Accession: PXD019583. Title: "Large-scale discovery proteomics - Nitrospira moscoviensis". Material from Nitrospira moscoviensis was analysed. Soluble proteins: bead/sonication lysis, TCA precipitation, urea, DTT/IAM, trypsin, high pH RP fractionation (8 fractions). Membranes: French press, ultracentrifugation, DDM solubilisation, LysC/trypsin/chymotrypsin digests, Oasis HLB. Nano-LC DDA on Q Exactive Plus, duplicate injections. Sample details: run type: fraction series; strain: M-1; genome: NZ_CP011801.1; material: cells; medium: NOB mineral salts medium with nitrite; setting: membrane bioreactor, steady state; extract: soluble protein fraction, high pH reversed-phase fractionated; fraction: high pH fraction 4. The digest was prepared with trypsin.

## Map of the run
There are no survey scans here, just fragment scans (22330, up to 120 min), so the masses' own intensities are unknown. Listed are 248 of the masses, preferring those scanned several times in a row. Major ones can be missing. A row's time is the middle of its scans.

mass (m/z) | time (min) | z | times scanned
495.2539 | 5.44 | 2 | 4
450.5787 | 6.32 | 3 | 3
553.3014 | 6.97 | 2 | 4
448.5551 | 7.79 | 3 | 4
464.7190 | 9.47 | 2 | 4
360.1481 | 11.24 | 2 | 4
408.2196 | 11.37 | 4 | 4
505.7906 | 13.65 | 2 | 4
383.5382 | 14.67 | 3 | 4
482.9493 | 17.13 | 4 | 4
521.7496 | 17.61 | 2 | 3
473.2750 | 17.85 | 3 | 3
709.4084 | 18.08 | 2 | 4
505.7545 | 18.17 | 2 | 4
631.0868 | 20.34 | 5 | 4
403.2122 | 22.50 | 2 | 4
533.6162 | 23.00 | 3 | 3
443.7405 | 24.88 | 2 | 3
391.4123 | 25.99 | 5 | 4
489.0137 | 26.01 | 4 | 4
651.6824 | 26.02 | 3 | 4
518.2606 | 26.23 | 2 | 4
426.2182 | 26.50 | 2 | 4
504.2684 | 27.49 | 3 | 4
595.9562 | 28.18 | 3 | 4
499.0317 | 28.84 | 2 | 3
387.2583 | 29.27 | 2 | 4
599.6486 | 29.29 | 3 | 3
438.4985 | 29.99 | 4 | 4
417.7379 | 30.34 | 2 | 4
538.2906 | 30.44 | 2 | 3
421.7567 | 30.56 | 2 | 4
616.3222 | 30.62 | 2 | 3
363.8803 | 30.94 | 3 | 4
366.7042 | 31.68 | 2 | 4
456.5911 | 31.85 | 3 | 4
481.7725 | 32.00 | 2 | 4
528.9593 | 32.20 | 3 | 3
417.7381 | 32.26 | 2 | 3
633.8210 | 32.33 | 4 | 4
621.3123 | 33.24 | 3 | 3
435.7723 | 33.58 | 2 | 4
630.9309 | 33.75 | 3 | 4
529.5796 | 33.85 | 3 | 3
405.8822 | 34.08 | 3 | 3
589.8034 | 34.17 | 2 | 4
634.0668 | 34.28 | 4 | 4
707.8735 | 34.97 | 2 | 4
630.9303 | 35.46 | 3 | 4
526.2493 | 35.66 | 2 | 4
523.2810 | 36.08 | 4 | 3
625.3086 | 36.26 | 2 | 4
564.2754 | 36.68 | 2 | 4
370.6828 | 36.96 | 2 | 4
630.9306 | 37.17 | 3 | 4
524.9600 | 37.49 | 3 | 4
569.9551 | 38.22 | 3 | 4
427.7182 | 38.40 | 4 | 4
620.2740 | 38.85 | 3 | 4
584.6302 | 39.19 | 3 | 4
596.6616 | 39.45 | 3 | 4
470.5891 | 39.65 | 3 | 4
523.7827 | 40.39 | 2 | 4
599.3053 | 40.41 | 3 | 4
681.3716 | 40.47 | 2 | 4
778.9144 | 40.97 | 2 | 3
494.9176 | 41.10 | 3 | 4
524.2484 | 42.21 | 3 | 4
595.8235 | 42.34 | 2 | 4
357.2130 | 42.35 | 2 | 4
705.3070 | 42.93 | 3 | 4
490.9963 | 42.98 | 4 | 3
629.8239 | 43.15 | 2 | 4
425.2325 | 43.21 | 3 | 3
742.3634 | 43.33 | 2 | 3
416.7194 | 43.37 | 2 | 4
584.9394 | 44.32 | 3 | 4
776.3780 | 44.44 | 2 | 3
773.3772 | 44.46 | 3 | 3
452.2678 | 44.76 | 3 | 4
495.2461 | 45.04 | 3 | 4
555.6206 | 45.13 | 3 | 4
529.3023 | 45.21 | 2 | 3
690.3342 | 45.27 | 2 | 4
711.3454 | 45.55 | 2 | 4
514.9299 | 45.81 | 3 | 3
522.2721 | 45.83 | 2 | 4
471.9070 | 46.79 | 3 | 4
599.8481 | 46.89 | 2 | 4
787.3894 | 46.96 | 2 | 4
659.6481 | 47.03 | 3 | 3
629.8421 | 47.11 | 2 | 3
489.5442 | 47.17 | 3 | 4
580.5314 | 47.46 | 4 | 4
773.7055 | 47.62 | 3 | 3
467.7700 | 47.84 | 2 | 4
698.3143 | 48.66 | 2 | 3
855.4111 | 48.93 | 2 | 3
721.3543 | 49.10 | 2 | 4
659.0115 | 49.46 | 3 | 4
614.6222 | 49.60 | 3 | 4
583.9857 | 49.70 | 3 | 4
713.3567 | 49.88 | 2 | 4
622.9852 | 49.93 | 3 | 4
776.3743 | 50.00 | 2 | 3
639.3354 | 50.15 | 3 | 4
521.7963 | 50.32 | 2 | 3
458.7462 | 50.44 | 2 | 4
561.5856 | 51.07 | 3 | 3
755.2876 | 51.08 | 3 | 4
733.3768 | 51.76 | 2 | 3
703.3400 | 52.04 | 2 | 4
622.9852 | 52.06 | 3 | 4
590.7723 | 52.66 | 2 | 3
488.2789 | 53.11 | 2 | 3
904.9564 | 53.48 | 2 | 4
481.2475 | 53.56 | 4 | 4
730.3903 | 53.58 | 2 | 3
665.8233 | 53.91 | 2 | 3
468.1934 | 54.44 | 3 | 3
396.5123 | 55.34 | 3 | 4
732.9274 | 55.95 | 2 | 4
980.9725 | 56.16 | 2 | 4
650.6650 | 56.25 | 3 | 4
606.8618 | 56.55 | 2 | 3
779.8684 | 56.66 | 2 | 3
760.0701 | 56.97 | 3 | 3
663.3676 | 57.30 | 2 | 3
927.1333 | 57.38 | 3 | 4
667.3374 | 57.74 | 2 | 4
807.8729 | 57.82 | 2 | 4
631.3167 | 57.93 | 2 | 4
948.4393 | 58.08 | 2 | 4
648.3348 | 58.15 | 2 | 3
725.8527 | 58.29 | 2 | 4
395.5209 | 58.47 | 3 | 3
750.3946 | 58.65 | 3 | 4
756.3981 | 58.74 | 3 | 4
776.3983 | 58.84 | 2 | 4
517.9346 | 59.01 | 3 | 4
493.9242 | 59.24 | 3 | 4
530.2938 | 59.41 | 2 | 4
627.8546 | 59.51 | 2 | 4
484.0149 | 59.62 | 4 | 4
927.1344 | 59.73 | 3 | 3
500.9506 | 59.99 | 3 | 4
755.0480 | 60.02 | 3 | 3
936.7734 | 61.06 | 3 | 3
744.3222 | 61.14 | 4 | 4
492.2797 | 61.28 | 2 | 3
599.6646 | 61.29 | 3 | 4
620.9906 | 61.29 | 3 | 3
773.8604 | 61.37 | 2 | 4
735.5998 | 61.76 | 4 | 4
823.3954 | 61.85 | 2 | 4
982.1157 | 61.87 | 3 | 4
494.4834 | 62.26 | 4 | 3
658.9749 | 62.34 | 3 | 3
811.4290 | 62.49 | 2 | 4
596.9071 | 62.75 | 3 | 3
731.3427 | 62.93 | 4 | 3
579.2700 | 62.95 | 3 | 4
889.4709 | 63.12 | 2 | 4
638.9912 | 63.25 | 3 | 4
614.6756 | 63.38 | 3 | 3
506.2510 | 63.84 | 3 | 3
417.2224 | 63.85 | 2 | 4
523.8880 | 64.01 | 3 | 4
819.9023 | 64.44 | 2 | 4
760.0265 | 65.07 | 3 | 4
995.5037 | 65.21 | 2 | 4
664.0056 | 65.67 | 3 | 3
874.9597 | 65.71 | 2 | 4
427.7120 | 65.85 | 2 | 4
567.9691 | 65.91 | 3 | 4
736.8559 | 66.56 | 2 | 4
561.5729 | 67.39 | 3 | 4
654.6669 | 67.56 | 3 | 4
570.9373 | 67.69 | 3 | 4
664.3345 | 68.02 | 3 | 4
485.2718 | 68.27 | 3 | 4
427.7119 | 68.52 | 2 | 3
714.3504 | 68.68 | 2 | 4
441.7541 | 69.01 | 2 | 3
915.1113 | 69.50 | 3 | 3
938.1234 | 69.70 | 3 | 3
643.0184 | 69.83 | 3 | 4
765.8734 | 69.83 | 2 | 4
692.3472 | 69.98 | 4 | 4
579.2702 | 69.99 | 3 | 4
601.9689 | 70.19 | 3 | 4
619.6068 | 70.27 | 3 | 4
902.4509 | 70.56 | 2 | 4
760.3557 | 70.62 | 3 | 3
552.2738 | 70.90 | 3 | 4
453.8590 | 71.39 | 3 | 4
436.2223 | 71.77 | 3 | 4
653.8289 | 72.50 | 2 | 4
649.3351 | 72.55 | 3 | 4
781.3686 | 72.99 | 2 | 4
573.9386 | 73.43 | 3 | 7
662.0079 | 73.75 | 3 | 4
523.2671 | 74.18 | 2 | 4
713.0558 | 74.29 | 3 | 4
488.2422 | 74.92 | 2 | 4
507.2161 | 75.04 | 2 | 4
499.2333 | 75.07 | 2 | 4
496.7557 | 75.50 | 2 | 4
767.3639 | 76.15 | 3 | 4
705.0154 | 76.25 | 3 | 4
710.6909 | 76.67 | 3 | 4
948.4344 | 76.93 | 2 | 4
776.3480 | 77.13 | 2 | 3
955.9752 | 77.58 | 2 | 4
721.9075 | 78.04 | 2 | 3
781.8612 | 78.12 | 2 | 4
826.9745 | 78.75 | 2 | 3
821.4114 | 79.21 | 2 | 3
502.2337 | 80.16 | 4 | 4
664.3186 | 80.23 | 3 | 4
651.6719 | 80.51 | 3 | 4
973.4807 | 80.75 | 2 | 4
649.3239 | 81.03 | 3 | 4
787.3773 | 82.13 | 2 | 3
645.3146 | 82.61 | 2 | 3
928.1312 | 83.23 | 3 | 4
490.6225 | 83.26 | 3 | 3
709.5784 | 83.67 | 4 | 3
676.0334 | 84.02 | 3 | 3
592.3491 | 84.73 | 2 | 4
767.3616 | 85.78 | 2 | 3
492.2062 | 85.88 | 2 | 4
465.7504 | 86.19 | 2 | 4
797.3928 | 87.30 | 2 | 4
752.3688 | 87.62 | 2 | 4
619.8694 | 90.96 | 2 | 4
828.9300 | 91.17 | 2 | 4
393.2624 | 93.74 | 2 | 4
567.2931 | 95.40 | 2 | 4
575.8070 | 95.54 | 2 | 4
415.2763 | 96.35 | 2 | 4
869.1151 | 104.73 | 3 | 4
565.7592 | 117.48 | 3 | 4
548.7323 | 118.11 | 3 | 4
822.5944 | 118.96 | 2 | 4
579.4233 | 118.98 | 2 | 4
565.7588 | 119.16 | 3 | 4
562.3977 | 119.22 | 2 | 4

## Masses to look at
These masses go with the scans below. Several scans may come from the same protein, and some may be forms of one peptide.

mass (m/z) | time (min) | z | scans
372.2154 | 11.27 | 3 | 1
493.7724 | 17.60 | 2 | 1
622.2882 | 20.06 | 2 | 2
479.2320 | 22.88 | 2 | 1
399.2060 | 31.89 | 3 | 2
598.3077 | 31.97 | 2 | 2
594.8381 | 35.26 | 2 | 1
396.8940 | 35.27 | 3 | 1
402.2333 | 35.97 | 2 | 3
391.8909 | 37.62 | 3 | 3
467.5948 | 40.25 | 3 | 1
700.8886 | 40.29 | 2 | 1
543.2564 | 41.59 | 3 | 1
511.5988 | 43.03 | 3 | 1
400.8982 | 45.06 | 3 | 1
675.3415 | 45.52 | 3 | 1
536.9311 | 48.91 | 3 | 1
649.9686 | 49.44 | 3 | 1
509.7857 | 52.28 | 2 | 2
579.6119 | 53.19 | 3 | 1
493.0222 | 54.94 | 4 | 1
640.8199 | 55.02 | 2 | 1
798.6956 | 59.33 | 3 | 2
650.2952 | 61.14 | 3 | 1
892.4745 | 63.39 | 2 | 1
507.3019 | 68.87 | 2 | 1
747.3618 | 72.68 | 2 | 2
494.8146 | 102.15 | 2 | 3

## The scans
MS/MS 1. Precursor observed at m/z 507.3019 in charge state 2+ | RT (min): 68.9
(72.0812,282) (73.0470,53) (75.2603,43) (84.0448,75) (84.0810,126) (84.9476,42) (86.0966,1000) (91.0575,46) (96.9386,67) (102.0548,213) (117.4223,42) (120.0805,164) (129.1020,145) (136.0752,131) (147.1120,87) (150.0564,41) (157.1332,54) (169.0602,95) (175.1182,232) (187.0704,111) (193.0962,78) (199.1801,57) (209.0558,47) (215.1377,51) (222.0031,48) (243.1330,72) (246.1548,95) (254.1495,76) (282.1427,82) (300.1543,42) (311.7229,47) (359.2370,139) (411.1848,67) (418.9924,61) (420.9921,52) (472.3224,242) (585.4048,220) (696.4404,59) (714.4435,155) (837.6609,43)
Proposed peptides:
1. EGLELLLAR	firm, 99%
Protein: HTH tetR-type domain-containing protein (NITMOv2_3878, A0A0K2GH27)
Peak assignments: 175.1182: y(1)+, 246.1548: y(2)+, 359.2370: y(3)+, 472.3224: y(4)+, 585.4048: y(5)+, 714.4435: y(6)+, 187.0704: b(2)+, 300.1543: b(3)+, 696.4404: y(6)-H2O+, 169.0602: b(2)-H2O+, 282.1427: b(3)-H2O+, 411.1848: b(4)-H2O+, 102.0548: a(1)+, 215.1377: internal LE-CO, 243.1330: internal LE, 84.0448: imm E-H2O, 86.0966: imm L/I

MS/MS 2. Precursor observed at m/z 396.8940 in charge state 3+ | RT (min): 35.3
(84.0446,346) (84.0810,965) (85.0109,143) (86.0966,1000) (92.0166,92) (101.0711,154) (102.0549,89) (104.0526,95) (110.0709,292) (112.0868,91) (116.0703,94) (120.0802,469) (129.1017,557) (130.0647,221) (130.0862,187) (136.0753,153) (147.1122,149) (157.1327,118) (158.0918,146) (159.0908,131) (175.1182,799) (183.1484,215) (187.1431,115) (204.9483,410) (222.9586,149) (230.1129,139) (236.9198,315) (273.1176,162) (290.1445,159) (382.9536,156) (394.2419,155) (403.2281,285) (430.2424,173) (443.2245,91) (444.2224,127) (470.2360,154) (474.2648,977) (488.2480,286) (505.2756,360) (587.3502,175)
Proposed peptides:
1. KFTQPLALDR	firm, 99%
Protein: EVE domain-containing protein (NITMOv2_4415, A0A0K2GIL6)
Peak assignments: 175.1182: y(1)+, 290.1445: y(2)+, 403.2281: y(3)+, 474.2648: y(4)+, 587.3502: y(5)+, 505.2756: b(4)+, 158.0918: y(1)-NH3+, 273.1176: y(2)-NH3+, 488.2480: b(4)-NH3+, 230.1129: internal TQ, 84.0446: imm Q-NH3, 84.0810: imm K-NH3, 86.0966: imm L/I, 101.0711: imm Q, 112.0868: imm R-NH3, 120.0802: imm F

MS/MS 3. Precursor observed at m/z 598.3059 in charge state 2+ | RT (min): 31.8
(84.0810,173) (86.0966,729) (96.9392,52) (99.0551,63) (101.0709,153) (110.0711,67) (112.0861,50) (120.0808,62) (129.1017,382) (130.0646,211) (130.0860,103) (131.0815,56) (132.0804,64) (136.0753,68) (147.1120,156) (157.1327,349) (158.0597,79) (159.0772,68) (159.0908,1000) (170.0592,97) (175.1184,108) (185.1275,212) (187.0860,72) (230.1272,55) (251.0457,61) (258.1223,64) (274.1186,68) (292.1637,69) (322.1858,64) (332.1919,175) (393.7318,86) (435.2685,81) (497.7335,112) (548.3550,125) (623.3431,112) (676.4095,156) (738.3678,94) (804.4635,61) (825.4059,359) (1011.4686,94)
Proposed peptides:
1. LAWSDYKGQK	firm, 99%
Protein: Orotate phosphoribosyltransferase (Modular protein) (NITMOv2_4557, A0A0K2GJ23)
Peak assignments: 147.1120: y(1)+, 332.1919: y(3)+, 623.3431: y(5)+, 738.3678: y(6)+, 825.4059: y(7)+, 185.1275: b(2)+, 129.1017: y(1)-H2O+, 130.0860: y(1)-NH3+, 497.7335: y(8)-NH3++, 157.1327: a(2)+, 230.1272: internal AW-CO, 258.1223: internal AW, 274.1186: internal WS, 292.1637: internal YK, 84.0810: imm K-NH3, 86.0966: imm L/I, 101.0709: imm Q, 136.0753: imm Y, 159.0908: imm W

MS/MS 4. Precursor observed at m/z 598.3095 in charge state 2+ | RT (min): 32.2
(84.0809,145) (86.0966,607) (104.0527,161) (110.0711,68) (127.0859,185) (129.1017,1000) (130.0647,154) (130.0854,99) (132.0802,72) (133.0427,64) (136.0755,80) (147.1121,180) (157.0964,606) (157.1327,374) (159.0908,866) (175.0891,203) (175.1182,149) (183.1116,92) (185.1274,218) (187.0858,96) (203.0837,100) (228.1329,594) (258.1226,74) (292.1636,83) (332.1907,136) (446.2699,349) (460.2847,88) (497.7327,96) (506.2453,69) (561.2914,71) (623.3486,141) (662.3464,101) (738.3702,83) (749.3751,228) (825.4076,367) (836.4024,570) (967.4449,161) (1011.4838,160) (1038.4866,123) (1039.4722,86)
The same precursor as scan 3 and at about the same time. The peaks in common include that scan's b(2)+, y(1)+, y(3)+, y(5)+, y(6)+ and y(7)+.
Proposed peptides:
1. LAWSDYKGQK	firm, 99%
Protein: Orotate phosphoribosyltransferase (Modular protein) (NITMOv2_4557, A0A0K2GJ23)
Peak assignments: 147.1121: y(1)+, 332.1907: y(3)+, 460.2847: y(4)+, 623.3486: y(5)+, 738.3702: y(6)+, 825.4076: y(7)+, 1011.4838: y(8)+, 506.2453: y(8)++, 185.1274: b(2)+, 129.1017: y(1)-H2O+, 130.0854: y(1)-NH3+, 497.7327: y(8)-NH3++, 157.1327: a(2)+, 84.0809: imm K-NH3, 86.0966: imm L/I, 136.0755: imm Y, 159.0908: imm W
Likely interfering peptide: GVAMSSTDGLTR (2+), giving 157.0964: b(2)+, 175.1182: y(1)+, 228.1329: b(3)+, 446.2699: y(4)+, 662.3464: y(6)+, 749.3751: y(7)+, 836.4024: y(8)+, 967.4449: y(9)+, 1038.4866: y(10)+

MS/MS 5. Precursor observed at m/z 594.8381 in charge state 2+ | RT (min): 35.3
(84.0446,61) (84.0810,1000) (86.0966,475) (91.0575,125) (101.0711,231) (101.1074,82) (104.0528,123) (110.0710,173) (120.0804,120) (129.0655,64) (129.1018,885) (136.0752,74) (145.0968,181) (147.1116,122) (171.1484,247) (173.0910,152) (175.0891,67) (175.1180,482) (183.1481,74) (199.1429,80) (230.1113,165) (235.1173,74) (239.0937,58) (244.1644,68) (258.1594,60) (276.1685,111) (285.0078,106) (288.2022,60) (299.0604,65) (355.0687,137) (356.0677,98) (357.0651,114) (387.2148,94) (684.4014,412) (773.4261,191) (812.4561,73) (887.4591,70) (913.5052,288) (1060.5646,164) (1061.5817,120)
Proposed peptides:
1. KFTQPLALDR	firm, 99%
Protein: EVE domain-containing protein (NITMOv2_4415, A0A0K2GIL6)
Peak assignments: 175.1180: y(1)+, 684.4014: y(6)+, 812.4561: y(7)+, 913.5052: y(8)+, 1060.5646: y(9)+, 276.1685: b(2)+, 258.1594: b(2)-H2O+, 101.1074: a(1)+, 84.0446: imm Q-NH3, 84.0810: imm K-NH3, 86.0966: imm L/I, 101.0711: imm Q, 120.0804: imm F

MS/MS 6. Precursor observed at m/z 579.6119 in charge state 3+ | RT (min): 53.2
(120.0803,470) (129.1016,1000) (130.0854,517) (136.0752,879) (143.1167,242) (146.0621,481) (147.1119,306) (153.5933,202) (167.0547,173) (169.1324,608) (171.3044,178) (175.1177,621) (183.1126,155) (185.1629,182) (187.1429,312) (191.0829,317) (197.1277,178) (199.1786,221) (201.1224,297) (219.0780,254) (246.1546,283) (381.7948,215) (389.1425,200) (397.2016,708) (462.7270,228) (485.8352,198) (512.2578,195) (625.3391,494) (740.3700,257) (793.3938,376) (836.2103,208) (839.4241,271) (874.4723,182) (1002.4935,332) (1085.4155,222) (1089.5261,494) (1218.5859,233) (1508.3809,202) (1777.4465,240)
Proposed peptides:
1. MSSTIQSYVDLHEAR	firm, 99%
Protein: histidine kinase (NITMOv2_2232, A0A0K2GCH3)
Peak assignments: 175.1177: y(1)+, 246.1546: y(2)+, 512.2578: y(4)+, 625.3391: y(5)+, 740.3700: y(6)+, 839.4241: y(7)+, 1002.4935: y(8)+, 1089.5261: y(9)+, 219.0780: b(2)+, 389.1425: b(4)-H2O+, 191.0829: a(2)+, 136.0752: imm Y

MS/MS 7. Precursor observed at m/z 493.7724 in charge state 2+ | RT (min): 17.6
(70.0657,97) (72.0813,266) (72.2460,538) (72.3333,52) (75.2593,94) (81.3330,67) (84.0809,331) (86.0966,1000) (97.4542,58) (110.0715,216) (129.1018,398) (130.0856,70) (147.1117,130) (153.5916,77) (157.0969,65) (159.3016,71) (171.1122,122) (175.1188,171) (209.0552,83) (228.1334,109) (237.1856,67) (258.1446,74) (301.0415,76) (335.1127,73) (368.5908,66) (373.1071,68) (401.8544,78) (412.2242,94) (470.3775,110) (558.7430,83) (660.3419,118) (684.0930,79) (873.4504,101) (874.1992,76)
Proposed peptides:
1. LGGVTFHQK	firm, 99%
Protein: Glycine--tRNA ligase beta subunit (glyS, A0A0K2GG37)
Peak assignments: 147.1117: y(1)+, 412.2242: y(3)+, 660.3419: y(5)+, 873.4504: y(8)+, 171.1122: b(2)+, 228.1334: b(3)+, 129.1018: y(1)-H2O+, 130.0856: y(1)-NH3+, 258.1446: y(2)-NH3+, 157.0969: internal GV, 72.0813: imm V, 84.0809: imm K-NH3, 86.0966: imm L/I, 110.0715: imm H

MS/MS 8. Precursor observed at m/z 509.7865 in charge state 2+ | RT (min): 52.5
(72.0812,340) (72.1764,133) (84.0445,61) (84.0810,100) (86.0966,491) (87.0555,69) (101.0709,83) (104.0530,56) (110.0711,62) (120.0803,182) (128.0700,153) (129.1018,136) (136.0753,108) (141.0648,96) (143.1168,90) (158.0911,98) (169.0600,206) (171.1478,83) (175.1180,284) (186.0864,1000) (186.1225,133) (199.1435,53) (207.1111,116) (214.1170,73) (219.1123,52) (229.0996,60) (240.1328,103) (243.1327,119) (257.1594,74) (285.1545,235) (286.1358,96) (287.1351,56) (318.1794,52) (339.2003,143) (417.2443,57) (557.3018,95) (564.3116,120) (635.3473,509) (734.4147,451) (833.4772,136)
Proposed peptides:
1. NVAFGIIER	good, 95%
Protein: Transcriptional regulator (NITMOv2_4240, A0A0K2GID3)
Peak assignments: 175.1180: y(1)+, 417.2443: y(3)+, 734.4147: y(6)+, 214.1170: b(2)+, 285.1545: b(3)+, 158.0911: y(1)-NH3+, 287.1351: y(2)-NH3+, 87.0555: a(1)+, 186.1225: a(2)+, 257.1594: a(3)+, 318.1794: internal VAF, 72.0812: imm V, 84.0445: imm E-H2O, 86.0966: imm L/I, 120.0803: imm F

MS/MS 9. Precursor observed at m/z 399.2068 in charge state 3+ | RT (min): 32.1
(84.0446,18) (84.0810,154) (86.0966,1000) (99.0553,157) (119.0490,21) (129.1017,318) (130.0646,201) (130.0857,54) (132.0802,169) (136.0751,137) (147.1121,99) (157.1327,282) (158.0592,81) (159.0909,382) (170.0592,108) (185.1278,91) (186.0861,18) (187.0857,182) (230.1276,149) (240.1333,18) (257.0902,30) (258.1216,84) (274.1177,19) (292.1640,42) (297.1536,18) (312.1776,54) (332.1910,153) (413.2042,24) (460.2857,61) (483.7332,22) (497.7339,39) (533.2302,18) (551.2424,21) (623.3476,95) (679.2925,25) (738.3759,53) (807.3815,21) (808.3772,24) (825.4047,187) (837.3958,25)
Same neutral mass as scan 3, in a different charge state and at about the same time. Shared peaks include scan 3's b(2)+, y(1)+, y(3)+, y(5)+, y(6)+ and y(7)+.
Proposed peptides:
1. LAWSDYKGQK	firm, 99%
Protein: Orotate phosphoribosyltransferase (Modular protein) (NITMOv2_4557, A0A0K2GJ23)
Peak assignments: 147.1121: y(1)+, 332.1910: y(3)+, 460.2857: y(4)+, 623.3476: y(5)+, 312.1776: y(5)++, 738.3759: y(6)+, 825.4047: y(7)+, 413.2042: y(7)++, 185.1278: b(2)+, 129.1017: y(1)-H2O+, 130.0857: y(1)-NH3+, 808.3772: y(7)-NH3+, 497.7339: y(8)-NH3++, 157.1327: a(2)+, 186.0861: internal GQ, 230.1276: internal AW-CO, 258.1216: internal AW, 274.1177: internal WS, 292.1640: internal YK, 84.0446: imm Q-NH3, 84.0810: imm K-NH3, 86.0966: imm L/I, 136.0751: imm Y, 159.0909: imm W

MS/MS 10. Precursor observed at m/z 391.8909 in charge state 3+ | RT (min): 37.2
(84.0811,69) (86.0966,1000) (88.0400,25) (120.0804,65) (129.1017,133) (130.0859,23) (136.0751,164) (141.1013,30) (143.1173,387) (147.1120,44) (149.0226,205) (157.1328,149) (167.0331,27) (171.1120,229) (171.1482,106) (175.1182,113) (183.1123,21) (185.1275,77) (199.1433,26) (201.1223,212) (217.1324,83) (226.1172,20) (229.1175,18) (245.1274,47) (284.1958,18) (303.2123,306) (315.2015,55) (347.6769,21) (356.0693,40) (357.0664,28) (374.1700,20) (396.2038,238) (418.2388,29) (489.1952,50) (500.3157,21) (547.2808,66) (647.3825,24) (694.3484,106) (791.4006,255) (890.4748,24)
Proposed peptides:
1. IAVVPFEDKR	firm, 99%
Protein: Lipoprotein (NITMOv2_4015, A0A0K2GHT1)
Peak assignments: 175.1182: y(1)+, 303.2123: y(2)+, 418.2388: y(3)+, 547.2808: y(4)+, 694.3484: y(5)+, 347.6769: y(5)++, 791.4006: y(6)+, 396.2038: y(6)++, 890.4748: y(7)+, 185.1275: b(2)+, 284.1958: b(3)+, 157.1328: a(2)+, 143.1173: internal AV-CO, 171.1120: internal AV, 171.1482: internal VV-CO, 199.1433: internal VV, 217.1324: internal PF-CO, 245.1274: internal PF, 374.1700: internal PFE, 489.1952: internal PFED, 84.0811: imm K-NH3, 86.0966: imm L/I, 88.0400: imm D, 120.0804: imm F

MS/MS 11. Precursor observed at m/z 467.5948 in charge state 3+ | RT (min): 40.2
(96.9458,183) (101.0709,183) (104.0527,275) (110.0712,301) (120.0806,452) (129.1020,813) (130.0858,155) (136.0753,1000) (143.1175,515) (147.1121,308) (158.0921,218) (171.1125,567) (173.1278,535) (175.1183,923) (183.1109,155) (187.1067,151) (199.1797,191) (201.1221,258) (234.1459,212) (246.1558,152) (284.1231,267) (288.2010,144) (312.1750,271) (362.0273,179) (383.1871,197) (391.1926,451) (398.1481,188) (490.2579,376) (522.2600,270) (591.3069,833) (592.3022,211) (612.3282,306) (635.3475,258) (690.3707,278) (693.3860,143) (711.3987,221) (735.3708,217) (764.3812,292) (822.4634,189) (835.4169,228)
Proposed peptides:
1. KSLPDAVVTVTDR	firm, 99%
Protein: BolA-like protein (NITMOv2_4089, A0A0K2GHR8)
Peak assignments: 175.1183: y(1)+, 391.1926: y(3)+, 490.2579: y(4)+, 591.3069: y(5)+, 690.3707: y(6)+, 612.3282: b(6)+, 711.3987: b(7)+, 158.0921: y(1)-NH3+, 693.3860: b(7)-H2O+, 284.1231: internal PDA, 383.1871: internal PDAV

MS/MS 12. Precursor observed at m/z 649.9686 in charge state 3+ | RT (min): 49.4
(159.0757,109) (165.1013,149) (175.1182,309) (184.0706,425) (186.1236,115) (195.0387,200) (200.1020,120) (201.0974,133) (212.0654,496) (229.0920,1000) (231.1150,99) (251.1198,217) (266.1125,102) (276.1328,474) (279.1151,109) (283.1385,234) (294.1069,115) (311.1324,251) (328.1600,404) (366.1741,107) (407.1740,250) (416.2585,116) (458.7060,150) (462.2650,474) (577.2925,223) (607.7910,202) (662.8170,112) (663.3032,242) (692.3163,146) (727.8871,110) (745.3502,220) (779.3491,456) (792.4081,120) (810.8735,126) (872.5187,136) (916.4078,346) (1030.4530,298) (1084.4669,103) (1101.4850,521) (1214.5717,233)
Proposed peptides:
1. NNVMFQIANHSDDSTVR	firm, 99%
Protein: Lipoprotein (NITMOv2_4015, A0A0K2GHT1)
Peak assignments: 175.1182: y(1)+, 462.2650: y(4)+, 577.2925: y(5)+, 692.3163: y(6)+, 779.3491: y(7)+, 916.4078: y(8)+, 458.7060: y(8)++, 1030.4530: y(9)+, 1101.4850: y(10)+, 1214.5717: y(11)+, 607.7910: y(11)++, 745.3502: y(13)++, 810.8735: y(14)++, 229.0920: b(2)+, 328.1600: b(3)+, 1084.4669: y(10)-NH3+, 662.8170: y(12)-H2O++, 663.3032: y(12)-NH3++, 212.0654: b(2)-NH3+, 311.1324: b(3)-NH3+, 201.0974: a(2)+, 231.1150: internal VM, 251.1198: internal MF-CO, 276.1328: internal FQ, 279.1151: internal MF, 407.1740: internal MFQ

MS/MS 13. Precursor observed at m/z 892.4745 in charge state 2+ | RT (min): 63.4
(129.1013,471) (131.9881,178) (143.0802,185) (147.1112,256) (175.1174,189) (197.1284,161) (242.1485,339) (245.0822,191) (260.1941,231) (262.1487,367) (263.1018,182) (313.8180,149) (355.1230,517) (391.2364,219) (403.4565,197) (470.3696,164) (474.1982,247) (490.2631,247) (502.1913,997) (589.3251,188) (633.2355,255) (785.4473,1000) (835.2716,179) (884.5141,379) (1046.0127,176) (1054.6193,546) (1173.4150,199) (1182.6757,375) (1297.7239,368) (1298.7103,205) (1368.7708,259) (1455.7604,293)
Proposed peptides:
1. AAVSSAN(+0.98)GAGLVPVVVESR	firm, 99%
Protein: HTH tetR-type domain-containing protein (NITMOv2_3878, A0A0K2GH27)
Peak assignments: 175.1174: y(1)+, 262.1487: y(2)+, 490.2631: y(4)+, 589.3251: y(5)+, 785.4473: y(7)+, 884.5141: y(8)+, 1054.6193: y(10)+, 1182.6757: y(12)+, 1455.7604: y(15)+, 143.0802: b(2)+, 242.1485: b(3)+, 197.1284: internal VP

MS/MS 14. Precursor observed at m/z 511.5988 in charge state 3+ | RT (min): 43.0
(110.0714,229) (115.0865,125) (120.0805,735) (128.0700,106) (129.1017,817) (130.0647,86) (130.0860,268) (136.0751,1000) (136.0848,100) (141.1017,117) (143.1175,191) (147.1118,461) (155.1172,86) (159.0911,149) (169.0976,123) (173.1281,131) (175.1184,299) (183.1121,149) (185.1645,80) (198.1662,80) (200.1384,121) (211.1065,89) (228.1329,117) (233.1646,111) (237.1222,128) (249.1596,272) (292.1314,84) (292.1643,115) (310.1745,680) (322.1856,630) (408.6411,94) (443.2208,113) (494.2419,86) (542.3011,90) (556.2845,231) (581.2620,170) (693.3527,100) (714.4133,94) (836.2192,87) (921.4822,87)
Proposed peptides: none found

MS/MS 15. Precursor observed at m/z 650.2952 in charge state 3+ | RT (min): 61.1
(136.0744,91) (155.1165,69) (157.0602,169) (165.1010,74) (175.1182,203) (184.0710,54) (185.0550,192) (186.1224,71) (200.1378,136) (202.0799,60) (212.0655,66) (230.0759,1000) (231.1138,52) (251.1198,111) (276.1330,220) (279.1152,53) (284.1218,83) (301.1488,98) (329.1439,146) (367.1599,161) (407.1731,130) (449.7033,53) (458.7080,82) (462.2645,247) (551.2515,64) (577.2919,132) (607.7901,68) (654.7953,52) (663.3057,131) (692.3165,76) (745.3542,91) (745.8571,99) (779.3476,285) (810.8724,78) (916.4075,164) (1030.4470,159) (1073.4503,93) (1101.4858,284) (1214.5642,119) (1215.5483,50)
Against scan 12, this peptide measures about 0.98 Da heavier. Recurring here: that scan's y(8)+, y(8)++, y(9)+, y(10)+, y(11)+, y(11)++, y(13)++ and y(14)++. Moved by the same mass: scan 12's b(2)+ to 230.0759, b(3)+ to 329.1439.
Proposed peptides:
1. NN(+0.98)VMFQIANHSDDSTVR	tentative, 55%
2. N(+0.98)NVMFQIANHSDDSTVR	tentative, 45%
These differ only in where the modification sits.
Protein: Lipoprotein (NITMOv2_4015, A0A0K2GHT1)
Peak assignments under the best match: 175.1182: y(1)+, 462.2645: y(4)+, 577.2919: y(5)+, 692.3165: y(6)+, 779.3476: y(7)+, 916.4075: y(8)+, 458.7080: y(8)++, 1030.4470: y(9)+, 1101.4858: y(10)+, 551.2515: y(10)++, 1214.5642: y(11)+, 607.7901: y(11)++, 745.3542: y(13)++, 810.8724: y(14)++, 230.0759: b(2)+, 329.1439: b(3)+, 449.7033: y(8)-H2O++, 663.3057: y(12)-NH3++, 212.0655: b(2)-H2O+, 202.0799: a(2)+, 301.1488: a(3)+, 231.1138: internal VM, 251.1198: internal MF-CO, 276.1330: internal FQ, 279.1152: internal MF, 407.1731: internal MFQ, 745.8571: y(13)++ isotope

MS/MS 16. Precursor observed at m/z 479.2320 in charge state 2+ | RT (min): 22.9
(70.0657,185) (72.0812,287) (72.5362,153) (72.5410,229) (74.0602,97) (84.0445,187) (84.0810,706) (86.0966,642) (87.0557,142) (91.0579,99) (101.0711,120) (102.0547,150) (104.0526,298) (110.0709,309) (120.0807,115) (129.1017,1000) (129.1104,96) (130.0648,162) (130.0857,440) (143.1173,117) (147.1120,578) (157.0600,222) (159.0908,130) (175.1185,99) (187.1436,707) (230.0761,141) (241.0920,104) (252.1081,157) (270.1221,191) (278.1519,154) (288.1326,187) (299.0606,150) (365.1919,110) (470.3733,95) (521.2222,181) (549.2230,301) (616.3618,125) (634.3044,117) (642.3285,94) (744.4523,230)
Proposed peptides:
1. EWNHIMK	tentative, 55%
Protein: EVE domain-containing protein (NITMOv2_4415, A0A0K2GIL6), if the peptide is right
Peak assignments: 147.1120: y(1)+, 278.1519: y(2)+, 642.3285: y(5)+, 129.1017: y(1)-H2O+, 130.0857: y(1)-NH3+, 549.2230: b(4)-H2O+, 102.0547: a(1)+, 288.1326: a(2)+, 365.1919: internal NHI, 84.0445: imm E-H2O, 84.0810: imm K-NH3, 86.0966: imm L/I, 87.0557: imm N, 104.0526: imm M, 110.0709: imm H, 159.0908: imm W

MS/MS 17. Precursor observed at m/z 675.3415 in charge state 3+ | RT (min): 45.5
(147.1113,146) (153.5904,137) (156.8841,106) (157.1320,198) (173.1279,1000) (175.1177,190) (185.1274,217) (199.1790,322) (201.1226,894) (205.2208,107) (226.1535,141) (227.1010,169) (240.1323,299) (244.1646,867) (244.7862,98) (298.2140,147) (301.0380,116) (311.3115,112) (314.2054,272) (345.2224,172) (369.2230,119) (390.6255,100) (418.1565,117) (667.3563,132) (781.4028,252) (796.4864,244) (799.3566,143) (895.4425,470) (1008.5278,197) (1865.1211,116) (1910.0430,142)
Proposed peptides:
1. TVLIGDSTNDINGGHNAGIR	good, 90%
Protein: phosphoglycolate phosphatase (NITMOv2_4604, A0A0K2GJ61)
Peak assignments: 175.1177: y(1)+, 345.2224: y(3)+, 667.3563: y(6)+, 781.4028: y(8)+, 895.4425: y(9)+, 1008.5278: y(10)+, 799.3566: y(16)++, 201.1226: b(2)+, 314.2054: b(3)+, 173.1279: a(2)+, 418.1565: internal DSTN

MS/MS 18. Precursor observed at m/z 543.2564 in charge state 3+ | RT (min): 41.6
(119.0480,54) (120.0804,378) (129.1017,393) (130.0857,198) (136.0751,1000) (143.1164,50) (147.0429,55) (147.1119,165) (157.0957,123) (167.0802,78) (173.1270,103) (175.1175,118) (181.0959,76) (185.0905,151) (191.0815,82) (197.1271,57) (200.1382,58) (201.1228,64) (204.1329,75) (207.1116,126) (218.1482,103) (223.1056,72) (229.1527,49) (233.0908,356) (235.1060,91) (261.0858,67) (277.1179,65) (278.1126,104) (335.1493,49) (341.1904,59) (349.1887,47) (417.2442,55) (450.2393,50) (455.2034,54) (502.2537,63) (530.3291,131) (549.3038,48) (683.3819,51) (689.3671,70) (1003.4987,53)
Proposed peptides: unassigned

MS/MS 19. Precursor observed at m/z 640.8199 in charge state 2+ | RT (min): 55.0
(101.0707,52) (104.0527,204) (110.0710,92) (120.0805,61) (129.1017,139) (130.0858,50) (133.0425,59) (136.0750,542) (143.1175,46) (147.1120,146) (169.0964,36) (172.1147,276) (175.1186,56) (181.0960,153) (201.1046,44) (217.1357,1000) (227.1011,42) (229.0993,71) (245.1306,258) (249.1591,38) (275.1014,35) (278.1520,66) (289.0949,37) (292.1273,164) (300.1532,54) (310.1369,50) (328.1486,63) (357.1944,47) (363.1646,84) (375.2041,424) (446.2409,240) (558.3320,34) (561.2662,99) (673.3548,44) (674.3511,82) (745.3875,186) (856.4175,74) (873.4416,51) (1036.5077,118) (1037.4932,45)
Proposed peptides:
1. MIYQALDAPMK	firm, 99%
Protein: BolA-like protein (NITMOv2_4089, A0A0K2GHR8)
Peak assignments: 147.1120: y(1)+, 278.1520: y(2)+, 375.2041: y(3)+, 446.2409: y(4)+, 561.2662: y(5)+, 674.3511: y(6)+, 745.3875: y(7)+, 873.4416: y(8)+, 1036.5077: y(9)+, 245.1306: b(2)+, 129.1017: y(1)-H2O+, 130.0858: y(1)-NH3+, 357.1944: y(3)-H2O+, 856.4175: y(8)-NH3+, 217.1357: a(2)+, 169.0964: internal AP, 201.1046: internal PM-CO, 229.0993: internal PM, 292.1273: internal YQ, 300.1532: internal ALD, 363.1646: internal YQA, 101.0707: imm Q, 104.0527: imm M, 136.0750: imm Y

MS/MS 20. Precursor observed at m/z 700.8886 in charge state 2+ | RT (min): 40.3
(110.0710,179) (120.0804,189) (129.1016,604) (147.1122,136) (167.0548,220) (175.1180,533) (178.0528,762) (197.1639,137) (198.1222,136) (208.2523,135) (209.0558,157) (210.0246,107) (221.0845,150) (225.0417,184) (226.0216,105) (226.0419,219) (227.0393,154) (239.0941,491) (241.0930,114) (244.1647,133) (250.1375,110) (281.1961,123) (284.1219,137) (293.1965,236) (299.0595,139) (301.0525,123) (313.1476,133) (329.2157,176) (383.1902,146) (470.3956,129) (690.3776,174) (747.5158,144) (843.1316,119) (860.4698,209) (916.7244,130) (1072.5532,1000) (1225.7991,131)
Proposed peptides:
1. KSLPDAVVTVTDR	good, 90%
Protein: BolA-like protein (NITMOv2_4089, A0A0K2GHR8)
Peak assignments: 175.1180: y(1)+, 690.3776: y(6)+, 860.4698: y(8)+, 1072.5532: y(10)+, 329.2157: b(3)+, 198.1222: b(2)-H2O+, 284.1219: internal PDA, 383.1902: internal PDAV

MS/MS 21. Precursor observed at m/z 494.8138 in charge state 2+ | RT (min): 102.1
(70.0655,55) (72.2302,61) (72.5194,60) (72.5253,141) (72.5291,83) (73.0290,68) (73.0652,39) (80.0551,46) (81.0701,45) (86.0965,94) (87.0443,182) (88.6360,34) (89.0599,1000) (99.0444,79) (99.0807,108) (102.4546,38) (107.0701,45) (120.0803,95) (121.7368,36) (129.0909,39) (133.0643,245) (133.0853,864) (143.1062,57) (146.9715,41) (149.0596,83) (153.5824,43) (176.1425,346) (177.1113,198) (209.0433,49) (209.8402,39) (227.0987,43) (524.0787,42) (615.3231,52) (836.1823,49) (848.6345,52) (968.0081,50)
Proposed peptides: not identified

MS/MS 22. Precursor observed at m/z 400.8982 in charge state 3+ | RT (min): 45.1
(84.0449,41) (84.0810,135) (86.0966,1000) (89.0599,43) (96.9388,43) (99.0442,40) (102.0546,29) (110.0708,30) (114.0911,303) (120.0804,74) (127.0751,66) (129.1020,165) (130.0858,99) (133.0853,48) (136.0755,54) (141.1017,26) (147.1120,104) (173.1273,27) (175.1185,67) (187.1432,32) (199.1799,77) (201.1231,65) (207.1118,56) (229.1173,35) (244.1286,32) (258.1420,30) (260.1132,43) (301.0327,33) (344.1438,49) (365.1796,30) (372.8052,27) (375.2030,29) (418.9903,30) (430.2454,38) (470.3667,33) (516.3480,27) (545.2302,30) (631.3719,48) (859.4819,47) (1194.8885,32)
Proposed peptides:
1. ILDDLDKLQK	good, 90%
Protein: Transcriptional regulator (NITMOv2_4240, A0A0K2GID3)
Peak assignments: 147.1120: y(1)+, 516.3480: y(4)+, 631.3719: y(5)+, 859.4819: y(7)+, 430.2454: y(7)++, 129.1020: y(1)-H2O+, 130.0858: y(1)-NH3+, 258.1420: y(2)-NH3+, 199.1799: a(2)+, 201.1231: internal LD-CO, 229.1173: internal LD, 244.1286: internal DK, 344.1438: internal LDD, 84.0449: imm Q-NH3, 84.0810: imm K-NH3, 86.0966: imm L/I

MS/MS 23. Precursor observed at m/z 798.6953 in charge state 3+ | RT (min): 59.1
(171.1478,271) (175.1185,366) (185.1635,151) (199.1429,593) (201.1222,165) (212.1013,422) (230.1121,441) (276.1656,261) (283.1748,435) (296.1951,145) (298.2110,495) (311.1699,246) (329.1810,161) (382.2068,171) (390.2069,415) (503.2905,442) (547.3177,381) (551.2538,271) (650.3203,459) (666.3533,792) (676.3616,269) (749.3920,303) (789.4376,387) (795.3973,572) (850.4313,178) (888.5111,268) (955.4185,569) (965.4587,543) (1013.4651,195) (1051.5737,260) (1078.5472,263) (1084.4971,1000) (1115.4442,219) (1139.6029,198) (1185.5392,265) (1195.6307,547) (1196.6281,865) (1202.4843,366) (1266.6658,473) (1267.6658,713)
Proposed peptides:
1. LNDAHVVTDINSC(+57.02)C(+57.02)EYLNTR	firm, 99%
Protein: Putative Carboxymethylenebutenolidase (NITMOv2_2241, A0A0K2GDG4)
Peak assignments: 175.1185: y(1)+, 276.1656: y(2)+, 390.2069: y(3)+, 503.2905: y(4)+, 666.3533: y(5)+, 795.3973: y(6)+, 955.4185: y(7)+, 1115.4442: y(8)+, 1202.4843: y(9)+, 551.2538: b(5)+, 650.3203: b(6)+, 749.3920: b(7)+, 850.4313: b(8)+, 965.4587: b(9)+, 1078.5472: b(10)+
Likely interfering peptide: AGTVAGSYVLEGTITR (2+), giving 230.1121: b(3)+, 329.1810: b(4)+, 547.3177: y(5)+, 676.3616: y(6)+, 789.4376: y(7)+, 888.5111: y(8)+, 1051.5737: y(9)+, 1195.6307: y(11)+, 1266.6658: y(12)+

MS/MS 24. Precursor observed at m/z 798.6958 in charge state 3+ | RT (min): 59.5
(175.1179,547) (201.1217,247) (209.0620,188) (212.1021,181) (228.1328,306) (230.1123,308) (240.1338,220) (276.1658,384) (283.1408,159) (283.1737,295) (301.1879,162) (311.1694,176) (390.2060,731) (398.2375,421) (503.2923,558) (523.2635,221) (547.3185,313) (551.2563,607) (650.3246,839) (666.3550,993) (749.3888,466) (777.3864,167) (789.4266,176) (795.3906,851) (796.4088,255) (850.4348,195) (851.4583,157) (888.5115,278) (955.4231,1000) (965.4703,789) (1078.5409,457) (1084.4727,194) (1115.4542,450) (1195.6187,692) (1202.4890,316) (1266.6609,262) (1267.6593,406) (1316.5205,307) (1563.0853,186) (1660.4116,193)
Same precursor as scan 23 and at about the same time. Shared peaks include that scan's y(2)+, y(3)+, y(4)+, y(5)+, y(6)+, y(7)+, y(8)+ and y(9)+.
Proposed peptides:
1. LNDAHVVTDINSC(+57.02)C(+57.02)EYLNTR	firm, 99%
Protein: Putative Carboxymethylenebutenolidase (NITMOv2_2241, A0A0K2GDG4)
Peak assignments: 175.1179: y(1)+, 276.1658: y(2)+, 390.2060: y(3)+, 503.2923: y(4)+, 666.3550: y(5)+, 795.3906: y(6)+, 955.4231: y(7)+, 1115.4542: y(8)+, 1202.4890: y(9)+, 1316.5205: y(10)+, 228.1328: b(2)+, 551.2563: b(5)+, 650.3246: b(6)+, 749.3888: b(7)+, 850.4348: b(8)+, 965.4703: b(9)+, 1078.5409: b(10)+, 777.3864: y(6)-H2O+, 201.1217: internal VT
Likely interfering peptide: AGTVAGSYVLEGTITR (2+), giving 230.1123: b(3)+, 547.3185: y(5)+, 888.5115: y(8)+, 1195.6187: y(11)+, 1266.6609: y(12)+

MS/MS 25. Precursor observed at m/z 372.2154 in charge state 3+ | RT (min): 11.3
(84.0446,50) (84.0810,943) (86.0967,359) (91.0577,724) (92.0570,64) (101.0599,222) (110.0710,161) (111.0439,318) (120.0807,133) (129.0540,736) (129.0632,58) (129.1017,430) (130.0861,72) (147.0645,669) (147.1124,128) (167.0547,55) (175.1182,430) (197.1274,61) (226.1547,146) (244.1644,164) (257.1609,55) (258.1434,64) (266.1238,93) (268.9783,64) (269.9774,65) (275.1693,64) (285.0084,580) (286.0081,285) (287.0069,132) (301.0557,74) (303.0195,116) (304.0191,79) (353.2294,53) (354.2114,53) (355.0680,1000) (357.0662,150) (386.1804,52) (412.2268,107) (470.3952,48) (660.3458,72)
Against scan 7, this peptide measures about 128.09 Da heavier. Recurring here: that scan's y(1)+, y(3)+ and y(5)+.
Proposed peptides:
1. KLGGVTFHQK	good, 90%
Protein: Glycine--tRNA ligase beta subunit (glyS, A0A0K2GG37)
Peak assignments: 147.1124: y(1)+, 275.1693: y(2)+, 412.2268: y(3)+, 660.3458: y(5)+, 129.1017: y(1)-H2O+, 130.0861: y(1)-NH3+, 257.1609: y(2)-H2O+, 258.1434: y(2)-NH3+, 84.0446: imm Q-NH3, 84.0810: imm K-NH3, 86.0967: imm L/I, 110.0710: imm H, 120.0807: imm F

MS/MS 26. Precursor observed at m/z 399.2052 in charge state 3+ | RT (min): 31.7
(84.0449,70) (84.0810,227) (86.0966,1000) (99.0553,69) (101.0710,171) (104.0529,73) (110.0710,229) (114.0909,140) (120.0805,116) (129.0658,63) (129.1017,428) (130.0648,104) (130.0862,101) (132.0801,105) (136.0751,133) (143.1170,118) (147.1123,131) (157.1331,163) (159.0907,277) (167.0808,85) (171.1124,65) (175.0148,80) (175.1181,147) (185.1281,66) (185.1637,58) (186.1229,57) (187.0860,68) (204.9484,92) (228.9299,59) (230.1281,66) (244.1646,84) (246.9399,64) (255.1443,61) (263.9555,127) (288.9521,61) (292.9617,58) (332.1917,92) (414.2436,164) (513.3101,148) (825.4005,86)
Same neutral mass as scan 3, at another charge and at about the same time. The peaks in common include that scan's b(2)+, y(1)+, y(3)+ and y(7)+.
Proposed peptides:
1. LAWSDYKGQK	good, 90%
Protein: Orotate phosphoribosyltransferase (Modular protein) (NITMOv2_4557, A0A0K2GJ23)
Peak assignments: 147.1123: y(1)+, 332.1917: y(3)+, 825.4005: y(7)+, 185.1281: b(2)+, 129.1017: y(1)-H2O+, 130.0862: y(1)-NH3+, 157.1331: a(2)+, 84.0449: imm Q-NH3, 84.0810: imm K-NH3, 86.0966: imm L/I, 101.0710: imm Q, 136.0751: imm Y, 159.0907: imm W

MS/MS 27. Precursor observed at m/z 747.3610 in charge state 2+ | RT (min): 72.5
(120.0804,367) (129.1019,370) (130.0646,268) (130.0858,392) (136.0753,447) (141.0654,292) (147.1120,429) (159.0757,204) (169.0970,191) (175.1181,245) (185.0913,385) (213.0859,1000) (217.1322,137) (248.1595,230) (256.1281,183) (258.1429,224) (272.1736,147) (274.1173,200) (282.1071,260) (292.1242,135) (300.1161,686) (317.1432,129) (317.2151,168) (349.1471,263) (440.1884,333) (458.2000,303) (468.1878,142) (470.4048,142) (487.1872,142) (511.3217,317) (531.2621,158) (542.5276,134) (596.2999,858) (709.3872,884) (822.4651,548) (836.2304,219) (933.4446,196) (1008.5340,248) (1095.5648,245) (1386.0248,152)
Proposed peptides:
1. ADPDSWIIGGYATK	firm, 99%
Protein: Uncharacterized protein (NITMOv2_1415, A0A0K2GB78)
Peak assignments: 147.1120: y(1)+, 248.1595: y(2)+, 596.2999: y(6)+, 709.3872: y(7)+, 822.4651: y(8)+, 1008.5340: y(9)+, 1095.5648: y(10)+, 129.1019: y(1)-H2O+, 130.0858: y(1)-NH3+, 159.0757: a(2)+, 256.1281: a(3)+, 282.1071: internal PDS-H2O, 300.1161: internal PDS, 349.1471: internal GGYA, 136.0753: imm Y

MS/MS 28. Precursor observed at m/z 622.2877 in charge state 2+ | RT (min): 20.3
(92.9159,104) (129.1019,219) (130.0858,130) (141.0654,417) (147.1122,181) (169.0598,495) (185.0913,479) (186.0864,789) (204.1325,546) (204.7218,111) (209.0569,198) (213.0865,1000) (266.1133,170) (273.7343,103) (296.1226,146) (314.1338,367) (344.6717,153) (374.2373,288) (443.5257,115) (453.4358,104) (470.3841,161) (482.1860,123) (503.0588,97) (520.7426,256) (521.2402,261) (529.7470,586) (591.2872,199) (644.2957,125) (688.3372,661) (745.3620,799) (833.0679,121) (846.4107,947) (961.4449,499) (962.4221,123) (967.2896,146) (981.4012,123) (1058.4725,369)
Proposed peptides:
1. ANPDTGPGC(+57.02)GLGK	firm, 99%
Protein: Orotate phosphoribosyltransferase (Modular protein) (NITMOv2_4557, A0A0K2GJ23)
Peak assignments: 147.1122: y(1)+, 204.1325: y(2)+, 374.2373: y(4)+, 591.2872: y(6)+, 688.3372: y(7)+, 344.6717: y(7)++, 745.3620: y(8)+, 846.4107: y(9)+, 961.4449: y(10)+, 1058.4725: y(11)+, 529.7470: y(11)++, 186.0864: b(2)+, 129.1019: y(1)-H2O+, 130.0858: y(1)-NH3+, 520.7426: y(11)-H2O++, 521.2402: y(11)-NH3++, 169.0598: b(2)-NH3+, 266.1133: b(3)-NH3+, 482.1860: b(5)-NH3+, 185.0913: internal PD-CO, 213.0865: internal PD, 296.1226: internal PDT-H2O, 314.1338: internal PDT

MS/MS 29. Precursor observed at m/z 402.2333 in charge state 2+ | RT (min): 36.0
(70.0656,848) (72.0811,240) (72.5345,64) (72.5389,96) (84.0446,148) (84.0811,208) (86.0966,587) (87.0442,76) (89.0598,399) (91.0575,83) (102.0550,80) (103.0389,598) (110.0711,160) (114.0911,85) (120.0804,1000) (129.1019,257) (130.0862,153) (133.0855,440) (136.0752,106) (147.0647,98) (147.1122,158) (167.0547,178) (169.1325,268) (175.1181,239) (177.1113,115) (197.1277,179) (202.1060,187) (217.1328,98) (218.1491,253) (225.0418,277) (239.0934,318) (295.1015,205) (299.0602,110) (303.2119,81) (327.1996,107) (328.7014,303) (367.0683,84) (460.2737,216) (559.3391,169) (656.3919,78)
Proposed peptides:
1. FPVLEAK	firm, 99%
Protein: MOSC domain-containing protein (NITMOv2_1080, A0A0K2G966)
Peak assignments: 147.1122: y(1)+, 218.1491: y(2)+, 460.2737: y(4)+, 559.3391: y(5)+, 656.3919: y(6)+, 328.7014: y(6)++, 129.1019: y(1)-H2O+, 130.0862: y(1)-NH3+, 217.1328: a(2)+, 169.1325: internal PV-CO, 197.1277: internal PV, 70.0656: imm P, 72.0811: imm V, 84.0446: imm E-H2O, 84.0811: imm K-NH3, 86.0966: imm L/I, 102.0550: imm E, 120.0804: imm F

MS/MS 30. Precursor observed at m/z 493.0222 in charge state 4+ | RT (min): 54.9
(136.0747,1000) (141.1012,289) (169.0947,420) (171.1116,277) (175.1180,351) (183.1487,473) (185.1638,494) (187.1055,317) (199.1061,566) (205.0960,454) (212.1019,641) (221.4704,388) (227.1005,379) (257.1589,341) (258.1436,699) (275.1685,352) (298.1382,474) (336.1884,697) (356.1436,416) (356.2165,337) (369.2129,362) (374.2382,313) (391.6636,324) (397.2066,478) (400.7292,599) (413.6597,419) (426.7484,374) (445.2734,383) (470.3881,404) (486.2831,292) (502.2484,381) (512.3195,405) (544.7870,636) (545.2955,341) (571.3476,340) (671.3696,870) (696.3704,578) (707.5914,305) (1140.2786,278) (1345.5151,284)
Proposed peptides:
1. LRIEKDFDAPLPEAVQK	good, 90%
Protein: Prevent-host-death family protein (NITMOv2_2773, A0A0K2GEZ0)
Peak assignments: 275.1685: y(2)+, 374.2382: y(3)+, 445.2734: y(4)+, 671.3696: y(6)+, 336.1884: y(6)++, 512.3195: b(4)+, 544.7870: b(9)++, 257.1589: y(2)-H2O+, 258.1436: y(2)-NH3+, 369.2129: b(6)-H2O++, 298.1382: internal PEA, 397.2066: internal DAPL

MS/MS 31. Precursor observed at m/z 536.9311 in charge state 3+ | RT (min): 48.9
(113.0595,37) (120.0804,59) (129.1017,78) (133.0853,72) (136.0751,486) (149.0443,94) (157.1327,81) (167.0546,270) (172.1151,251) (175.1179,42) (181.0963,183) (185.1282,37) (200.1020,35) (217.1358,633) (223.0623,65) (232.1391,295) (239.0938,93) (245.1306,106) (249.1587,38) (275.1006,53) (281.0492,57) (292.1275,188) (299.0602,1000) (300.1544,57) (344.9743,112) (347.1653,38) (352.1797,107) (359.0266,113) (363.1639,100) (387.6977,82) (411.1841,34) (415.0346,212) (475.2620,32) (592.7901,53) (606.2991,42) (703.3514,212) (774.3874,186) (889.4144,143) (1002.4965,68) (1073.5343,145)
Relative to scan 19, this peptide measures about 328.15 Da heavier. Recurring here: scan 19's b(2)+. Moved by the same mass: that scan's y(1)+ to 475.2620 (y(4)+ here), y(2)+ to 606.2991 (y(5)+ here), y(3)+ to 703.3514 (y(6)+ here), y(4)+ to 774.3874 (y(7)+ here), y(5)+ to 889.4144 (y(8)+ here).
Proposed peptides:
1. MIYQALDAPMKDGR	firm, 99%
Protein: BolA-like protein (NITMOv2_4089, A0A0K2GHR8)
Peak assignments: 175.1179: y(1)+, 232.1391: y(2)+, 347.1653: y(3)+, 475.2620: y(4)+, 606.2991: y(5)+, 703.3514: y(6)+, 352.1797: y(6)++, 774.3874: y(7)+, 387.6977: y(7)++, 889.4144: y(8)+, 1002.4965: y(9)+, 1073.5343: y(10)+, 245.1306: b(2)+, 592.7901: y(11)-NH3++, 217.1358: a(2)+, 157.1327: internal AL-CO, 185.1282: internal AL, 200.1020: internal QA, 292.1275: internal YQ, 300.1544: internal ALD, 363.1639: internal YQA, 136.0751: imm Y

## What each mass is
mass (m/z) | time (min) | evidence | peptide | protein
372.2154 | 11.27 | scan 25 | KLGGVTFHQK | glyS
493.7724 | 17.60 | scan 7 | LGGVTFHQK | glyS
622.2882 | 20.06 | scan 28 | ANPDTGPGC(+57.02)GLGK | Orotate phosphoribosyltransferase (Modular protein) (A0A0K2GJ23)
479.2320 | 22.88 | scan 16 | EWNHIMK (uncertain) | EVE domain-containing protein (A0A0K2GIL6), if the peptide is right
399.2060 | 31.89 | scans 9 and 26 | LAWSDYKGQK | Orotate phosphoribosyltransferase (Modular protein) (A0A0K2GJ23)
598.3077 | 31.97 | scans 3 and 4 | LAWSDYKGQK | Orotate phosphoribosyltransferase (Modular protein) (A0A0K2GJ23)
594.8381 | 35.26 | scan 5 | KFTQPLALDR | EVE domain-containing protein (A0A0K2GIL6)
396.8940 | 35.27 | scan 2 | KFTQPLALDR | EVE domain-containing protein (A0A0K2GIL6)
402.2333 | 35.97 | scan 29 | FPVLEAK | MOSC domain-containing protein (A0A0K2G966)
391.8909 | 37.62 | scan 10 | IAVVPFEDKR | Lipoprotein (A0A0K2GHT1)
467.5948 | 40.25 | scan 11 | KSLPDAVVTVTDR | BolA-like protein (A0A0K2GHR8)
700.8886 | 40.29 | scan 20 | KSLPDAVVTVTDR | BolA-like protein (A0A0K2GHR8)
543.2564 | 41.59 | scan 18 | unlabelled | -
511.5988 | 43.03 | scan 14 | unlabelled | -
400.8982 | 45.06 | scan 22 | ILDDLDKLQK | Transcriptional regulator (A0A0K2GID3)
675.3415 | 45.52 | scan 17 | TVLIGDSTNDINGGHNAGIR | phosphoglycolate phosphatase (A0A0K2GJ61)
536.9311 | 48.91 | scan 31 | MIYQALDAPMKDGR | BolA-like protein (A0A0K2GHR8)
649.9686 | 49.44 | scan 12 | NNVMFQIANHSDDSTVR | Lipoprotein (A0A0K2GHT1)
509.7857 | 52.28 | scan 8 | NVAFGIIER | Transcriptional regulator (A0A0K2GID3)
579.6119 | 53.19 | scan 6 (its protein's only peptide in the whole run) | MSSTIQSYVDLHEAR | histidine kinase (A0A0K2GCH3) (rests on one peptide)
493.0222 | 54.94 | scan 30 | LRIEKDFDAPLPEAVQK | Prevent-host-death family protein (A0A0K2GEZ0)
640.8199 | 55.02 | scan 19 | MIYQALDAPMK | BolA-like protein (A0A0K2GHR8)
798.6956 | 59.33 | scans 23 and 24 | LNDAHVVTDINSC(+57.02)C(+57.02)EYLNTR | Putative Carboxymethylenebutenolidase (A0A0K2GDG4)
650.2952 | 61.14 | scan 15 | NN(+0.98)VMFQIANHSDDSTVR (site uncertain) | Lipoprotein (A0A0K2GHT1)
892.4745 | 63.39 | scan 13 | AAVSSAN(+0.98)GAGLVPVVVESR | HTH tetR-type domain-containing protein (A0A0K2GH27)
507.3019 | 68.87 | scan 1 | EGLELLLAR | HTH tetR-type domain-containing protein (A0A0K2GH27)
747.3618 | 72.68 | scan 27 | ADPDSWIIGGYATK | Uncharacterized protein (A0A0K2GB78)
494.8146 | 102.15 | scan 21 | unlabelled | -

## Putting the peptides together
- Scans 1 and 13: 2 peptides of HTH tetR-type domain-containing protein (NITMOv2_3878, A0A0K2GH27). These scans cover residues 74-82 and 85-103 of its 209 residues.
- Scans 3, 4, 9, 26 and 28: 2 peptides of Orotate phosphoribosyltransferase (Modular protein) (NITMOv2_4557, A0A0K2GJ23). These scans cover residues 24-46 of its 169 residues.
- Scans 7 and 25: 2 peptides of Glycine--tRNA ligase beta subunit (glyS, A0A0K2GG37). These scans cover residues 379-388 of its 736 residues.
- Scans 8 and 22: 2 peptides of Transcriptional regulator (NITMOv2_4240, A0A0K2GID3). These scans cover residues 47-55 and 79-88 of its 94 residues.
- Scans 10, 12 and 15: 2 peptides of Lipoprotein (NITMOv2_4015, A0A0K2GHT1). These scans cover residues 46-55 and 139-155 of its 203 residues.
- Scans 11, 19, 20 and 31: 3 peptides of BolA-like protein (NITMOv2_4089, A0A0K2GHR8). These scans cover residues 13-25 and 52-65 of its 79 residues.